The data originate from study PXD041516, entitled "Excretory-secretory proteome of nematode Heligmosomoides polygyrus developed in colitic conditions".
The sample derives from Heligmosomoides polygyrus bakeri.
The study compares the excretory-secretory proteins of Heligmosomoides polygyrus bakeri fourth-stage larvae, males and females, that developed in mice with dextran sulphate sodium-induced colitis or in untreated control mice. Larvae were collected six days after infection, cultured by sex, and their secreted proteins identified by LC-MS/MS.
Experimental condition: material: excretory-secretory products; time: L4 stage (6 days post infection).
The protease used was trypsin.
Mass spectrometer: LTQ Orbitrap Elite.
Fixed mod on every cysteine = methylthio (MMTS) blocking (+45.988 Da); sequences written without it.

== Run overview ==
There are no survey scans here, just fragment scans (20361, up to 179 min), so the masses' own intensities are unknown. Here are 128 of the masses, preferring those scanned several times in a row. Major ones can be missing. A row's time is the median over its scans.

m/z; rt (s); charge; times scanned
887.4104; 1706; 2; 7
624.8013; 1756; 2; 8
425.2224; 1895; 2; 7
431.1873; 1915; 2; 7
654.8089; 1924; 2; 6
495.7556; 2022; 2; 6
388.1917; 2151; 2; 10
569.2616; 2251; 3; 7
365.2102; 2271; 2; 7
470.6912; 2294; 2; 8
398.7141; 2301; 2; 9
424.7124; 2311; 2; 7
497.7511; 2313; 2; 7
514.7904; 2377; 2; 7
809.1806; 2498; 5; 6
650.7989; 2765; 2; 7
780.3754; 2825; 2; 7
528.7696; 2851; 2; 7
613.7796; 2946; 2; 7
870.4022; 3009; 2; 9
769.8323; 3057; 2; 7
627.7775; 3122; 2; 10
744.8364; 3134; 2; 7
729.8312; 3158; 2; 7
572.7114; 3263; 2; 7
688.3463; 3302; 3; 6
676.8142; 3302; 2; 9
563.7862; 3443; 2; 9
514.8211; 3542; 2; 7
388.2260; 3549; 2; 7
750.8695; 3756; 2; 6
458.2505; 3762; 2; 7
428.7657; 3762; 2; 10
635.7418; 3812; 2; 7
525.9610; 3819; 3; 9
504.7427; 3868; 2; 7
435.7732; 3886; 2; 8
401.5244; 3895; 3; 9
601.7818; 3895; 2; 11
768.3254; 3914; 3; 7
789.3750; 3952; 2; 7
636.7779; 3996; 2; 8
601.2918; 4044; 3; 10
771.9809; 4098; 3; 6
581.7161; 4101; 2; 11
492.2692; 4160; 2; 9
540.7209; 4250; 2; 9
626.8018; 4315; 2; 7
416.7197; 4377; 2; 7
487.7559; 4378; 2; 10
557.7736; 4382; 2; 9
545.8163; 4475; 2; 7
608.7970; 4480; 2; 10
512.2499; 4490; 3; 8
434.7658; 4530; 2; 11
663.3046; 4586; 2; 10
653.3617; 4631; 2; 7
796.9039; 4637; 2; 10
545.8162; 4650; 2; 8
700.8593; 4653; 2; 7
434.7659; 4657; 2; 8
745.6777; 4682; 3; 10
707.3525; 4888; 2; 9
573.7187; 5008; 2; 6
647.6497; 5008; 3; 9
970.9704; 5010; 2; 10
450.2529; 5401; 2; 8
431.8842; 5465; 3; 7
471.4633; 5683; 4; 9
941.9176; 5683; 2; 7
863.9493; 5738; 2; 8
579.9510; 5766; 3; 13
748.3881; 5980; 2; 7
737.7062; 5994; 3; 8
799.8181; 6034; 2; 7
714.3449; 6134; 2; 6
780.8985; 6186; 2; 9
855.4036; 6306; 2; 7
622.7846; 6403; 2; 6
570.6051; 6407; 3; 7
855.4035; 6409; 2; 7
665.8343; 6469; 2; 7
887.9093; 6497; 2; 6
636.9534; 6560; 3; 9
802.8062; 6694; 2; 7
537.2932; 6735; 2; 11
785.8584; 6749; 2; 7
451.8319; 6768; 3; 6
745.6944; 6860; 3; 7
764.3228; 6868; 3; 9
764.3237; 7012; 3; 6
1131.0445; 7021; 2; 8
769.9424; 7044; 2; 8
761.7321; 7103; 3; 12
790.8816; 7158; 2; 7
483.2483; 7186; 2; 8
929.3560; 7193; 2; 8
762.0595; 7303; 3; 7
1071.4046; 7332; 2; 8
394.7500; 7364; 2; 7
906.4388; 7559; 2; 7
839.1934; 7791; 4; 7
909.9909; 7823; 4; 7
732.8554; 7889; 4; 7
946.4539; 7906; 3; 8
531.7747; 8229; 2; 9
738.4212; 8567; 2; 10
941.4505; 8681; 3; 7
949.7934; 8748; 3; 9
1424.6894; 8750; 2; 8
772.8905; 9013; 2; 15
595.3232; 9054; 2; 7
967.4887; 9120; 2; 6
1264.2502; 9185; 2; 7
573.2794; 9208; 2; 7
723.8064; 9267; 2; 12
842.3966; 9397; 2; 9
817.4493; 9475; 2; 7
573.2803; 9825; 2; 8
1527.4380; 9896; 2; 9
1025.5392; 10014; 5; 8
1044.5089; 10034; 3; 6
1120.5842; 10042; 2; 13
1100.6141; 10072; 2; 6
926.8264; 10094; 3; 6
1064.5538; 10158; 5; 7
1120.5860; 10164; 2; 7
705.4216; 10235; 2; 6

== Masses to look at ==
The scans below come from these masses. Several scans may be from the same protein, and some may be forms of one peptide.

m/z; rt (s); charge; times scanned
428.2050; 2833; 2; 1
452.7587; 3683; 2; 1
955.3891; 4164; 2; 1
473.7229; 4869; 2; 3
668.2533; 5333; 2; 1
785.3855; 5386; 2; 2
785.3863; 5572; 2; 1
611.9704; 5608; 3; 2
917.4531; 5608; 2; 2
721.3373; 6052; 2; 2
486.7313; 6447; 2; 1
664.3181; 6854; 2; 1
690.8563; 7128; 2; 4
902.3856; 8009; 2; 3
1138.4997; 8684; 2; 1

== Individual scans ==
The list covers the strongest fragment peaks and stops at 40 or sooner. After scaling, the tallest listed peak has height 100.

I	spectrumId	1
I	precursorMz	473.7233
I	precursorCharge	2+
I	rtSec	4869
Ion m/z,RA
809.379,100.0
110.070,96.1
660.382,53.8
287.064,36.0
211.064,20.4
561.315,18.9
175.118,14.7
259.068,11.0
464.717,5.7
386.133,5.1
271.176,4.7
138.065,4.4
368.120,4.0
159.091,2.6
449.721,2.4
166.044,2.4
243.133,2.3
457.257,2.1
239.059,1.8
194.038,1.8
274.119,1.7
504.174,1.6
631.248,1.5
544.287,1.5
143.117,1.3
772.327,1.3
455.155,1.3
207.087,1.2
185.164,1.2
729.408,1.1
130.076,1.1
Top hit: HCVSWIR, 98%
Source protein: F-BAR domain-containing protein (HPBE_LOCUS9834, A0A3P7ZEG5)
Peak assignments: 175.118 -> y1, 561.315 -> y4, 660.382 -> y5, 809.379 -> y6, 287.064 -> b2, 386.133 -> b3, 772.327 -> b6, 271.176 -> y2-NH3, 457.257 -> y3-NH3, 544.287 -> y4-NH3, 368.120 -> b3-H2O, 455.155 -> b4-H2O, 259.068 -> a2, 464.717 -> parent-H2O++, 274.119 -> internal SW, 110.070 -> Imm-H, 159.091 -> Imm-W

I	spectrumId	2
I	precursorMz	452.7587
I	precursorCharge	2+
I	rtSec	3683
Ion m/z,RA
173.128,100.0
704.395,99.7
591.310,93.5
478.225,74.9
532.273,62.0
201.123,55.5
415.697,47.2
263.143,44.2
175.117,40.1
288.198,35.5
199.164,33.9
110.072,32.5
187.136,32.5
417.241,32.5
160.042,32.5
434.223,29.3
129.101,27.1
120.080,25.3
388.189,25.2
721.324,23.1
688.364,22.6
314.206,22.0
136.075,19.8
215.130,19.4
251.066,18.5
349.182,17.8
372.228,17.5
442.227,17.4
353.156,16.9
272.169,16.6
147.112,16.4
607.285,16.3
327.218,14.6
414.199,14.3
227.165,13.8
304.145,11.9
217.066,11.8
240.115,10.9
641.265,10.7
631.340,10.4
Top hit: SLLIESSR, 99%
Source protein: F-BAR domain-containing protein (HPBE_LOCUS9834, A0A3P7ZEG5)
Peak assignments: 175.117 -> y1, 349.182 -> y3, 478.225 -> y4, 591.310 -> y5, 704.395 -> y6, 201.123 -> b2, 314.206 -> b3, 173.128 -> a2

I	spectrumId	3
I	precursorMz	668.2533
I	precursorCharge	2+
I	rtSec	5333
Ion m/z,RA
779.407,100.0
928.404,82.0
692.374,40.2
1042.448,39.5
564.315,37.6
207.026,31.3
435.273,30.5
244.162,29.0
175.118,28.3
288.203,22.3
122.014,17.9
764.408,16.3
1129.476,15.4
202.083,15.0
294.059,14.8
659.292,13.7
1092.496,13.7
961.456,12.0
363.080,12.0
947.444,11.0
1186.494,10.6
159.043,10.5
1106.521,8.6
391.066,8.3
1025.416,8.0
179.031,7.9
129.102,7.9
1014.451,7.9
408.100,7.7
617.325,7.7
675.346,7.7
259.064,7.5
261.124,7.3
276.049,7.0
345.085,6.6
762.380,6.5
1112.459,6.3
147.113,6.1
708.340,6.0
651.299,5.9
Top hit: CGSNCSQEFLR, 99%
Source protein: Sushi domain-containing protein (HPBE_LOCUS4420, A0A183FDQ9)
Peak assignments: 175.118 -> y1, 288.203 -> y2, 435.273 -> y3, 564.315 -> y4, 692.374 -> y5, 779.407 -> y6, 928.404 -> y7, 1042.448 -> y8, 1129.476 -> y9, 1186.494 -> y10, 207.026 -> b2, 294.059 -> b3, 408.100 -> b4, 675.346 -> y5-NH3, 762.380 -> y6-NH3, 1025.416 -> y8-NH3, 1112.459 -> y9-NH3, 276.049 -> b3-H2O, 179.031 -> a2, 202.083 -> internal SN

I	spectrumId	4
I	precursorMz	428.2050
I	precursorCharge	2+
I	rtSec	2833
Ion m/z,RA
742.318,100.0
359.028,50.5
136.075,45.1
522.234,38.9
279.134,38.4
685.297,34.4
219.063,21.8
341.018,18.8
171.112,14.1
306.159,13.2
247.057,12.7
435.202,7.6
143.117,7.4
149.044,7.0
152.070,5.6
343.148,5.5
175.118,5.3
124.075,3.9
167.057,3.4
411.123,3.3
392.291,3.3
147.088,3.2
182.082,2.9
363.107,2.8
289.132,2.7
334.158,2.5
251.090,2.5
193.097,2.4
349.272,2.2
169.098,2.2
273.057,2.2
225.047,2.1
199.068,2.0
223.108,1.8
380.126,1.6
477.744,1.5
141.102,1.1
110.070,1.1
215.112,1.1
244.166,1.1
Top hit: LGYSEMR, 99%
Source protein: Sushi domain-containing protein (HPBE_LOCUS4420, A0A183FDQ9)
Peak assignments: 175.118 -> y1, 306.159 -> y2, 435.202 -> y3, 522.234 -> y4, 685.297 -> y5, 343.148 -> y5++, 742.318 -> y6, 171.112 -> b2, 289.132 -> y2-NH3, 143.117 -> a2, 136.075 -> Imm-Y

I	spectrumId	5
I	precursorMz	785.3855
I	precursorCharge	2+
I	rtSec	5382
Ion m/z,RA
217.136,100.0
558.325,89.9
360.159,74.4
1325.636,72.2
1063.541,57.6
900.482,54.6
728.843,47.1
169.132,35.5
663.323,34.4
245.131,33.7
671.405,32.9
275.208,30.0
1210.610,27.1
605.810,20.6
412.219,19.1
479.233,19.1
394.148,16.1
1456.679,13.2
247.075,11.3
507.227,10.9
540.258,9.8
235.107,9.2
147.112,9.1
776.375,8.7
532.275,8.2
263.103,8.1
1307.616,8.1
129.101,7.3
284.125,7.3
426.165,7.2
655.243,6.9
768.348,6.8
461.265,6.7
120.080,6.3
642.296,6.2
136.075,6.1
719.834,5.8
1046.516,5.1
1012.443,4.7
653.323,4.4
Top hit: IMDFYNDLPADKK, 99%
Source protein: F-BAR domain-containing protein (HPBE_LOCUS9834, A0A3P7ZEG5)
Peak assignments: 147.112 -> y1, 275.208 -> y2, 558.325 -> y5, 671.405 -> y6, 900.482 -> y8, 1063.541 -> y9, 532.275 -> y9++, 1210.610 -> y10, 605.810 -> y10++, 1325.636 -> y11, 663.323 -> y11++, 1456.679 -> y12, 728.843 -> y12++, 245.131 -> b2, 360.159 -> b3, 507.227 -> b4, 1012.443 -> b8, 129.101 -> y1-H2O, 1046.516 -> y9-NH3, 1307.616 -> y11-H2O, 719.834 -> y12-H2O++, 217.136 -> a2, 479.233 -> a4, 776.375 -> parent-H2O++, 235.107 -> internal DF-CO, 247.075 -> internal MD, 263.103 -> internal DF, 284.125 -> internal PAD, 412.219 -> internal PADK, 426.165 -> internal DFY, 120.080 -> Imm-F, 136.075 -> Imm-Y

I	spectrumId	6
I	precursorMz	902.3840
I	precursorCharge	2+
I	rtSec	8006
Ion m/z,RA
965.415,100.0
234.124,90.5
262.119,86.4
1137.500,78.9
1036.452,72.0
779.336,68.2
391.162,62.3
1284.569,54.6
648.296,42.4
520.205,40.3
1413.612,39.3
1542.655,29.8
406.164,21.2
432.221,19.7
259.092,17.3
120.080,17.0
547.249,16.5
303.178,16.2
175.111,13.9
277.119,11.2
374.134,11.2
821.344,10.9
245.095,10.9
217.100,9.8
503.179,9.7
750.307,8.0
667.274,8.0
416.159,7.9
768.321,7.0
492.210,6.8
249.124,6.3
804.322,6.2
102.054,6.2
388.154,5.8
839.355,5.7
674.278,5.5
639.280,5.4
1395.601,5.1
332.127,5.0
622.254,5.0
Top hit: NFEEFTAWMTDEQR, 99%
Source protein: F-BAR domain-containing protein (HPBE_LOCUS9834, A0A3P7ZEG5)
Peak assignments: 303.178 -> y2, 432.221 -> y3, 547.249 -> y4, 648.296 -> y5, 779.336 -> y6, 965.415 -> y7, 1036.452 -> y8, 1137.500 -> y9, 1284.569 -> y10, 1413.612 -> y11, 1542.655 -> y12, 262.119 -> b2, 391.162 -> b3, 520.205 -> b4, 667.274 -> b5, 768.321 -> b6, 839.355 -> b7, 1395.601 -> y11-H2O, 245.095 -> b2-NH3, 374.134 -> b3-NH3, 503.179 -> b4-NH3, 750.307 -> b6-H2O, 821.344 -> b7-H2O, 234.124 -> a2, 492.210 -> a4, 639.280 -> a5, 249.124 -> internal FT, 259.092 -> internal EE, 277.119 -> internal FE, 388.154 -> internal FEE-H2O, 406.164 -> internal FEE, 102.054 -> Imm-E, 120.080 -> Imm-F

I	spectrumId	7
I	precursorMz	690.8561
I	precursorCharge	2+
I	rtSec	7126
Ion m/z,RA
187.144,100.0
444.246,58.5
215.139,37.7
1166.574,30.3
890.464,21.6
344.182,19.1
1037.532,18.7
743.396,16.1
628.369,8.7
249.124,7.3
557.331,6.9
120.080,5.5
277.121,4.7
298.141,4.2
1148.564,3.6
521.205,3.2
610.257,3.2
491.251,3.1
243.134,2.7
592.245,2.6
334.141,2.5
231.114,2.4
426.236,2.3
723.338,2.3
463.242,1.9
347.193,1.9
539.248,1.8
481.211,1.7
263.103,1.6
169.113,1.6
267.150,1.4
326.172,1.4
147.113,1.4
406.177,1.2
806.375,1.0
Top hit: TIEFFDALPAEK, 99%
Source protein: F-BAR domain-containing protein (HPBE_LOCUS9834, A0A3P7ZEG5)
Peak assignments: 147.113 -> y1, 347.193 -> y3, 444.246 -> y4, 557.331 -> y5, 628.369 -> y6, 743.396 -> y7, 890.464 -> y8, 1037.532 -> y9, 1166.574 -> y10, 215.139 -> b2, 344.182 -> b3, 491.251 -> b4, 426.236 -> y4-H2O, 1148.564 -> y10-H2O, 326.172 -> b3-H2O, 806.375 -> b7-H2O, 187.144 -> a2, 243.134 -> internal IE, 249.124 -> internal EF-CO, 263.103 -> internal FD, 277.121 -> internal EF, 298.141 -> internal PAE, 334.141 -> internal FDA, 481.211 -> internal FFDA, 120.080 -> Imm-F

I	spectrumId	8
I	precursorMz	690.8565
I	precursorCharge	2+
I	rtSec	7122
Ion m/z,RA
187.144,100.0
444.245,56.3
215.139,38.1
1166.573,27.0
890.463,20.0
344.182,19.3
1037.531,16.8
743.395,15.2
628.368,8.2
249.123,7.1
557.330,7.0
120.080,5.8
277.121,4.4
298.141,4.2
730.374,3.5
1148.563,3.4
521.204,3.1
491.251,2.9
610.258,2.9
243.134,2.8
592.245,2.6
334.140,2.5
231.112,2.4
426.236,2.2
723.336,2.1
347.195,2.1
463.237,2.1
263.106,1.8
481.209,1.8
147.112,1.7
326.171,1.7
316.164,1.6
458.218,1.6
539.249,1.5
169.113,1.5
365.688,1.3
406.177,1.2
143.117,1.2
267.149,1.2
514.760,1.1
Same precursor as scan 7 and at about the same time. Shared peaks include scan 7's y3, y4, y5, y6, y7, y8, y9 and y10.
Top hit: TIEFFDALPAEK, 99%
Source protein: F-BAR domain-containing protein (HPBE_LOCUS9834, A0A3P7ZEG5)
Peak assignments: 147.112 -> y1, 347.195 -> y3, 444.245 -> y4, 557.330 -> y5, 628.368 -> y6, 743.395 -> y7, 890.463 -> y8, 1037.531 -> y9, 1166.573 -> y10, 215.139 -> b2, 344.182 -> b3, 491.251 -> b4, 426.236 -> y4-H2O, 1148.563 -> y10-H2O, 326.171 -> b3-H2O, 187.144 -> a2, 243.134 -> internal IE, 249.123 -> internal EF-CO, 277.121 -> internal EF, 298.141 -> internal PAE, 334.140 -> internal FDA, 481.209 -> internal FFDA, 120.080 -> Imm-F

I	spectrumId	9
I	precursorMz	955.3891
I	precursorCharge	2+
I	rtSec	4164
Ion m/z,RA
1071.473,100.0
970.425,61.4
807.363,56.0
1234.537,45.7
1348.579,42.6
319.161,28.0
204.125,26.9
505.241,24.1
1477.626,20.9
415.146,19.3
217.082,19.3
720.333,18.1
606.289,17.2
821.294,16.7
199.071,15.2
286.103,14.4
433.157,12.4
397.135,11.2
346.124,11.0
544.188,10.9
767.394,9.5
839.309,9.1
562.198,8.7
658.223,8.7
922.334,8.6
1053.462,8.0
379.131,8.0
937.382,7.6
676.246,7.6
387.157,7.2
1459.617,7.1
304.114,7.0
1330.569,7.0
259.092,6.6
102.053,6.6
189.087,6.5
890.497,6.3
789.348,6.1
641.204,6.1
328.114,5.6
Top hit: ESSEENYTYSNTWDGK, 99%
Source protein: Sushi domain-containing protein (HPBE_LOCUS4420, A0A183FDQ9)
Peak assignments: 319.161 -> y3, 505.241 -> y4, 606.289 -> y5, 720.333 -> y6, 807.363 -> y7, 970.425 -> y8, 1071.473 -> y9, 1234.537 -> y10, 1348.579 -> y11, 1477.626 -> y12, 217.082 -> b2, 304.114 -> b3, 433.157 -> b4, 562.198 -> b5, 676.246 -> b6, 839.309 -> b7, 789.348 -> y7-H2O, 1053.462 -> y9-H2O, 1330.569 -> y11-H2O, 1459.617 -> y12-H2O, 199.071 -> b2-H2O, 286.103 -> b3-H2O, 415.146 -> b4-H2O, 544.188 -> b5-H2O, 821.294 -> b7-H2O, 922.334 -> b8-H2O, 102.053 -> a1, 189.087 -> a2, 259.092 -> internal EE, 328.114 -> internal SEE-H2O, 346.124 -> internal SEE

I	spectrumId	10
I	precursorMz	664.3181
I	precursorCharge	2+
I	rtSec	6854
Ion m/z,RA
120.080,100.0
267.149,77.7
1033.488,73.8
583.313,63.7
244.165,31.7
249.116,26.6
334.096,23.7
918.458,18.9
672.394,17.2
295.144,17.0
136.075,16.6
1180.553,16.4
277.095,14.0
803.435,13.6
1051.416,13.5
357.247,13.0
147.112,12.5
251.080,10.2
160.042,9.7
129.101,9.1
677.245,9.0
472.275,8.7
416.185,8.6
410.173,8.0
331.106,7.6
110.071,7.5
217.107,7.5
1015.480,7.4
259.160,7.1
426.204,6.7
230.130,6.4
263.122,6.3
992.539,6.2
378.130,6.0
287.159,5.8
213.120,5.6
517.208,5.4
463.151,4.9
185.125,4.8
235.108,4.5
Top hit: FFDDMTVDLPK, 99%
Source protein: Cytoplasmic aconitate hydratase (HPBE_LOCUS6365, A0A3P8ATS3)
Peak assignments: 147.112 -> y1, 244.165 -> y2, 357.247 -> y3, 472.275 -> y4, 672.394 -> y6, 803.435 -> y7, 918.458 -> y8, 1033.488 -> y9, 1180.553 -> y10, 295.144 -> b2, 410.173 -> b3, 129.101 -> y1-H2O, 1015.480 -> y9-H2O, 267.149 -> a2, 378.130 -> internal FDD, 463.151 -> internal DDMT, 120.080 -> Imm-F

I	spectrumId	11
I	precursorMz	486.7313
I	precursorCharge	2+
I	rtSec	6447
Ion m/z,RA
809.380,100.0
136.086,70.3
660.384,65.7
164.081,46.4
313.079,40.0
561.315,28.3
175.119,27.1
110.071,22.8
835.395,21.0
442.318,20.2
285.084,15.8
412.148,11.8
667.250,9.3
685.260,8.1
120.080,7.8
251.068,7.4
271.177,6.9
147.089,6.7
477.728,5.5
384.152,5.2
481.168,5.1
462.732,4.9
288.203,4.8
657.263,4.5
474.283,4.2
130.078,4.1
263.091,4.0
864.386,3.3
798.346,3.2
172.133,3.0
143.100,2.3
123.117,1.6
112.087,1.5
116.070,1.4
Relative to scan 1, the neutral mass is about 26.02 Da heavier. Shared peaks include scan 1's y1, y4, y5 and y6. Moved by the same mass: scan 1's b2 to 313.079, b3 to 412.148, b6 to 798.346.
Top hit: (+26.02)-HCVSWIR, 85%; alternatively anything else, 15%
Source protein: F-BAR domain-containing protein (HPBE_LOCUS9834, A0A3P7ZEG5)
Peak assignments: 175.119 -> y1, 288.203 -> y2, 474.283 -> y3, 561.315 -> y4, 660.384 -> y5, 809.380 -> y6, 164.081 -> b1, 313.079 -> b2, 412.148 -> b3, 685.260 -> b5, 798.346 -> b6, 271.177 -> y2-NH3, 481.168 -> b4-H2O, 667.250 -> b5-H2O, 136.086 -> a1, 285.084 -> a2, 384.152 -> a3, 657.263 -> a5, 477.728 -> parent-H2O++, 110.071 -> Imm-H, 112.087 -> Imm-R-NH3

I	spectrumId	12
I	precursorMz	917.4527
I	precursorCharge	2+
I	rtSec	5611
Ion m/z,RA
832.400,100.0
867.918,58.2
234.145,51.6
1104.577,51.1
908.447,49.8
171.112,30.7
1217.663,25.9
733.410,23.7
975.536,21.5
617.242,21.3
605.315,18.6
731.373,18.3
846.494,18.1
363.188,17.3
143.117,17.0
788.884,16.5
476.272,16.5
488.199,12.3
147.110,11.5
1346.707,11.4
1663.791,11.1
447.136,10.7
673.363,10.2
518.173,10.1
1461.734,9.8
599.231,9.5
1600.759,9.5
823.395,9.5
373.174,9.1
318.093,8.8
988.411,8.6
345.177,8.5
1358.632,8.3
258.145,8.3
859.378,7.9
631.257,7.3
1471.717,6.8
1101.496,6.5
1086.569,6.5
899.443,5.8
Top hit: VASDDEIEELKELESK, 99%
Source protein: F-BAR domain-containing protein (HPBE_LOCUS9834, A0A3P7ZEG5)
Peak assignments: 234.145 -> y2, 363.188 -> y3, 476.272 -> y4, 605.315 -> y5, 733.410 -> y6, 846.494 -> y7, 975.536 -> y8, 1104.577 -> y9, 1217.663 -> y10, 1346.707 -> y11, 1461.734 -> y12, 731.373 -> y12++, 788.884 -> y13++, 1663.791 -> y14, 832.400 -> y14++, 867.918 -> y15++, 171.112 -> b2, 258.145 -> b3, 373.174 -> b4, 488.199 -> b5, 617.242 -> b6, 988.411 -> b9, 1101.496 -> b10, 1358.632 -> b12, 1471.717 -> b13, 1600.759 -> b14, 345.177 -> y3-H2O, 1086.569 -> y9-H2O, 823.395 -> y14-H2O++, 599.231 -> b6-H2O, 143.117 -> a2, 908.447 -> parent-H2O++, 318.093 -> internal SDD, 447.136 -> internal SDDE

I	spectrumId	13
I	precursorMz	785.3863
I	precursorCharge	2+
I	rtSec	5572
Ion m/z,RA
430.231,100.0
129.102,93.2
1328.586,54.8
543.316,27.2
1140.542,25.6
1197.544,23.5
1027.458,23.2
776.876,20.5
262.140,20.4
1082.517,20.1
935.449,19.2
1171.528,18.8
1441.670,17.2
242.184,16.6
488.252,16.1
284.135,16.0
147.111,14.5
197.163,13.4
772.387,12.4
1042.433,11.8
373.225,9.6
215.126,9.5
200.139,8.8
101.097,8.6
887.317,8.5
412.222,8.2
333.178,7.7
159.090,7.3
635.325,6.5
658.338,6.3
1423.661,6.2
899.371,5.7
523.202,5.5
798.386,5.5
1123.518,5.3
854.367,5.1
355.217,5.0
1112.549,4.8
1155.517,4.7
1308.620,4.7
Top hit: KIMDFYNDLPADK, 99%
Source protein: F-BAR domain-containing protein (HPBE_LOCUS9834, A0A3P7ZEG5)
Peak assignments: 147.111 -> y1, 262.140 -> y2, 333.178 -> y3, 430.231 -> y4, 543.316 -> y5, 658.338 -> y6, 772.387 -> y7, 935.449 -> y8, 1082.517 -> y9, 1197.544 -> y10, 1328.586 -> y11, 1441.670 -> y12, 242.184 -> b2, 373.225 -> b3, 488.252 -> b4, 635.325 -> b5, 798.386 -> b6, 1027.458 -> b8, 1140.542 -> b9, 1308.620 -> b11, 1423.661 -> b12, 129.102 -> y1-H2O, 412.222 -> y4-H2O, 355.217 -> b3-H2O, 1123.518 -> b9-NH3, 1112.549 -> a9, 776.876 -> parent-NH3++

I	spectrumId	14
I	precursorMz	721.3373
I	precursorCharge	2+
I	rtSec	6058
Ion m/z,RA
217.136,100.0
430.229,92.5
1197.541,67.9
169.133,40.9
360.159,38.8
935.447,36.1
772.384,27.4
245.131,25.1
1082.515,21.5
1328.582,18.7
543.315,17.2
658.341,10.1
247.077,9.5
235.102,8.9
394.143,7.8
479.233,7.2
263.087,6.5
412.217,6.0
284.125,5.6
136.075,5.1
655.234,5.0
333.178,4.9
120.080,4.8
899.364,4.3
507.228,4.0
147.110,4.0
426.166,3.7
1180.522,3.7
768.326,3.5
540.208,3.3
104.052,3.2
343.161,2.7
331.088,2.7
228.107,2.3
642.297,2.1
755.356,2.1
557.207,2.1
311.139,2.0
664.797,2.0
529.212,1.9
Against scan 5, the neutral mass is about 128.10 Da lighter. The peaks in common include scan 5's b2, b3, b4 and y1. Shifted by that mass: that scan's y5 to 430.229 (y4 here), y6 to 543.315 (y5 here), y8 to 772.384 (y7 here), y9 to 935.447 (y8 here), y10 to 1082.515 (y9 here).
Top hit: IMDFYNDLPADK, 99%
Source protein: F-BAR domain-containing protein (HPBE_LOCUS9834, A0A3P7ZEG5)
Peak assignments: 147.110 -> y1, 333.178 -> y3, 430.229 -> y4, 543.315 -> y5, 658.341 -> y6, 772.384 -> y7, 935.447 -> y8, 1082.515 -> y9, 1197.541 -> y10, 1328.582 -> y11, 664.797 -> y11++, 245.131 -> b2, 360.159 -> b3, 507.228 -> b4, 899.364 -> b7, 412.217 -> y4-H2O, 755.356 -> y7-NH3, 217.136 -> a2, 479.233 -> a4, 284.125 -> internal PAD, 311.139 -> internal FY, 343.161 -> internal NDL, 394.143 -> internal MDF, 426.166 -> internal DFY, 540.208 -> internal DFYN, 557.207 -> internal MDFY, 104.052 -> Imm-M, 120.080 -> Imm-F, 136.075 -> Imm-Y

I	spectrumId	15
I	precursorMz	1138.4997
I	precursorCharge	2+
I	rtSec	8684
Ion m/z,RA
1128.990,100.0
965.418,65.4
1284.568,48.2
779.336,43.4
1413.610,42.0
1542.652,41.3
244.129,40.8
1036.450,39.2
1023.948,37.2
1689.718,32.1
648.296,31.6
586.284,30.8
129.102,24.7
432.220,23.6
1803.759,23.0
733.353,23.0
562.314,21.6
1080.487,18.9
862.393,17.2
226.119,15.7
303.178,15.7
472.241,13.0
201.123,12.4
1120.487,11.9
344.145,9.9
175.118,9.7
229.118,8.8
Top hit: DIDKNFEEFTAWMTDEQR picked at isotope +1, 99%
Source protein: F-BAR domain-containing protein (HPBE_LOCUS9834, A0A3P7ZEG5)
Peak assignments: 175.118 -> y1, 303.178 -> y2, 432.220 -> y3, 648.296 -> y5, 779.336 -> y6, 965.418 -> y7, 1036.450 -> y8, 1284.568 -> y10, 1413.610 -> y11, 1542.652 -> y12, 1689.718 -> y13, 1803.759 -> y14, 1023.948 -> y16++, 1080.487 -> y17++, 229.118 -> b2, 344.145 -> b3, 472.241 -> b4, 586.284 -> b5, 733.353 -> b6, 862.393 -> b7, 1120.487 -> b9-H2O, 201.123 -> a2, 1128.990 -> parent-H2O++, 244.129 -> internal DK

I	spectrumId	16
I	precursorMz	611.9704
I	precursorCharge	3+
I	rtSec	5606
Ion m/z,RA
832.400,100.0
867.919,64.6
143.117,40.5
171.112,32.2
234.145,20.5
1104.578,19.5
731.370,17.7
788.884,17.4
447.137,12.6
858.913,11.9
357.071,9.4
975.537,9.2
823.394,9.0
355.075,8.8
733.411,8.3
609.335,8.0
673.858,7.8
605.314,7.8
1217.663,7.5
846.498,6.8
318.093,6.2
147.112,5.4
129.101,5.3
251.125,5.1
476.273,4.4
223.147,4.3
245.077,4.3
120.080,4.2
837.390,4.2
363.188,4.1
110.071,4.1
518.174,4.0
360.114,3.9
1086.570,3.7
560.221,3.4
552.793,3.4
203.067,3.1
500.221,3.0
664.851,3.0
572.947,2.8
The same neutral mass as scan 12, in a different charge state and at about the same time. Shared peaks include scan 12's y7, y8, y9, y10, y12++, y13++, y14++ and y15++.
Top hit: VASDDEIEELKELESK, 99%
Source protein: F-BAR domain-containing protein (HPBE_LOCUS9834, A0A3P7ZEG5)
Peak assignments: 147.112 -> y1, 234.145 -> y2, 363.188 -> y3, 476.273 -> y4, 605.314 -> y5, 733.411 -> y6, 846.498 -> y7, 975.537 -> y8, 1104.578 -> y9, 552.793 -> y9++, 1217.663 -> y10, 609.335 -> y10++, 673.858 -> y11++, 731.370 -> y12++, 788.884 -> y13++, 832.400 -> y14++, 867.919 -> y15++, 171.112 -> b2, 129.101 -> y1-H2O, 1086.570 -> y9-H2O, 664.851 -> y11-H2O++, 823.394 -> y14-H2O++, 858.913 -> y15-H2O++, 143.117 -> a2, 203.067 -> internal SD, 245.077 -> internal DE, 318.093 -> internal SDD, 447.137 -> internal SDDE

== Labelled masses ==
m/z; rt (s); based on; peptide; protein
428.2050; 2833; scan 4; LGYSEMR; Sushi domain-containing protein (A0A183FDQ9)
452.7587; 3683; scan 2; SLLIESSR; F-BAR domain-containing protein (A0A3P7ZEG5)
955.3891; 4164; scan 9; ESSEENYTYSNTWDGK; Sushi domain-containing protein (A0A183FDQ9)
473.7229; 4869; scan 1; HCVSWIR; F-BAR domain-containing protein (A0A3P7ZEG5)
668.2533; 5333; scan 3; CGSNCSQEFLR; Sushi domain-containing protein (A0A183FDQ9)
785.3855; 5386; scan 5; IMDFYNDLPADKK; F-BAR domain-containing protein (A0A3P7ZEG5)
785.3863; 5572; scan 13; KIMDFYNDLPADK; F-BAR domain-containing protein (A0A3P7ZEG5)
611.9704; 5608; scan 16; VASDDEIEELKELESK; F-BAR domain-containing protein (A0A3P7ZEG5)
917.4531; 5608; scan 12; VASDDEIEELKELESK; F-BAR domain-containing protein (A0A3P7ZEG5)
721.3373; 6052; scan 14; IMDFYNDLPADK; F-BAR domain-containing protein (A0A3P7ZEG5)
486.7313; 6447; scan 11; (+26.02)-HCVSWIR; F-BAR domain-containing protein (A0A3P7ZEG5)
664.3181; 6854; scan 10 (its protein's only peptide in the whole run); FFDDMTVDLPK; Cytoplasmic aconitate hydratase (A0A3P8ATS3) (rests on one peptide)
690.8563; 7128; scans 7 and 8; TIEFFDALPAEK; F-BAR domain-containing protein (A0A3P7ZEG5)
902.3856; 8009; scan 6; NFEEFTAWMTDEQR; F-BAR domain-containing protein (A0A3P7ZEG5)
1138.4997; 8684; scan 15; DIDKNFEEFTAWMTDEQR picked at isotope +1; F-BAR domain-containing protein (A0A3P7ZEG5)

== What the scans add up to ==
- Scans 1, 2, 5, 6, 7, 8, 11, 12, 13, 14, 15 and 16: 9 peptides of F-BAR domain-containing protein (HPBE_LOCUS9834, A0A3P7ZEG5). These scans cover residues 47-60, 70-76, 89-104, 138-145, 149-166 and 186-197 of its 1629 residues.
- Scans 3, 4 and 9: 3 peptides of Sushi domain-containing protein (HPBE_LOCUS4420, A0A183FDQ9). These scans cover residues 45-60, 97-107 and 109-115 of its 203 residues.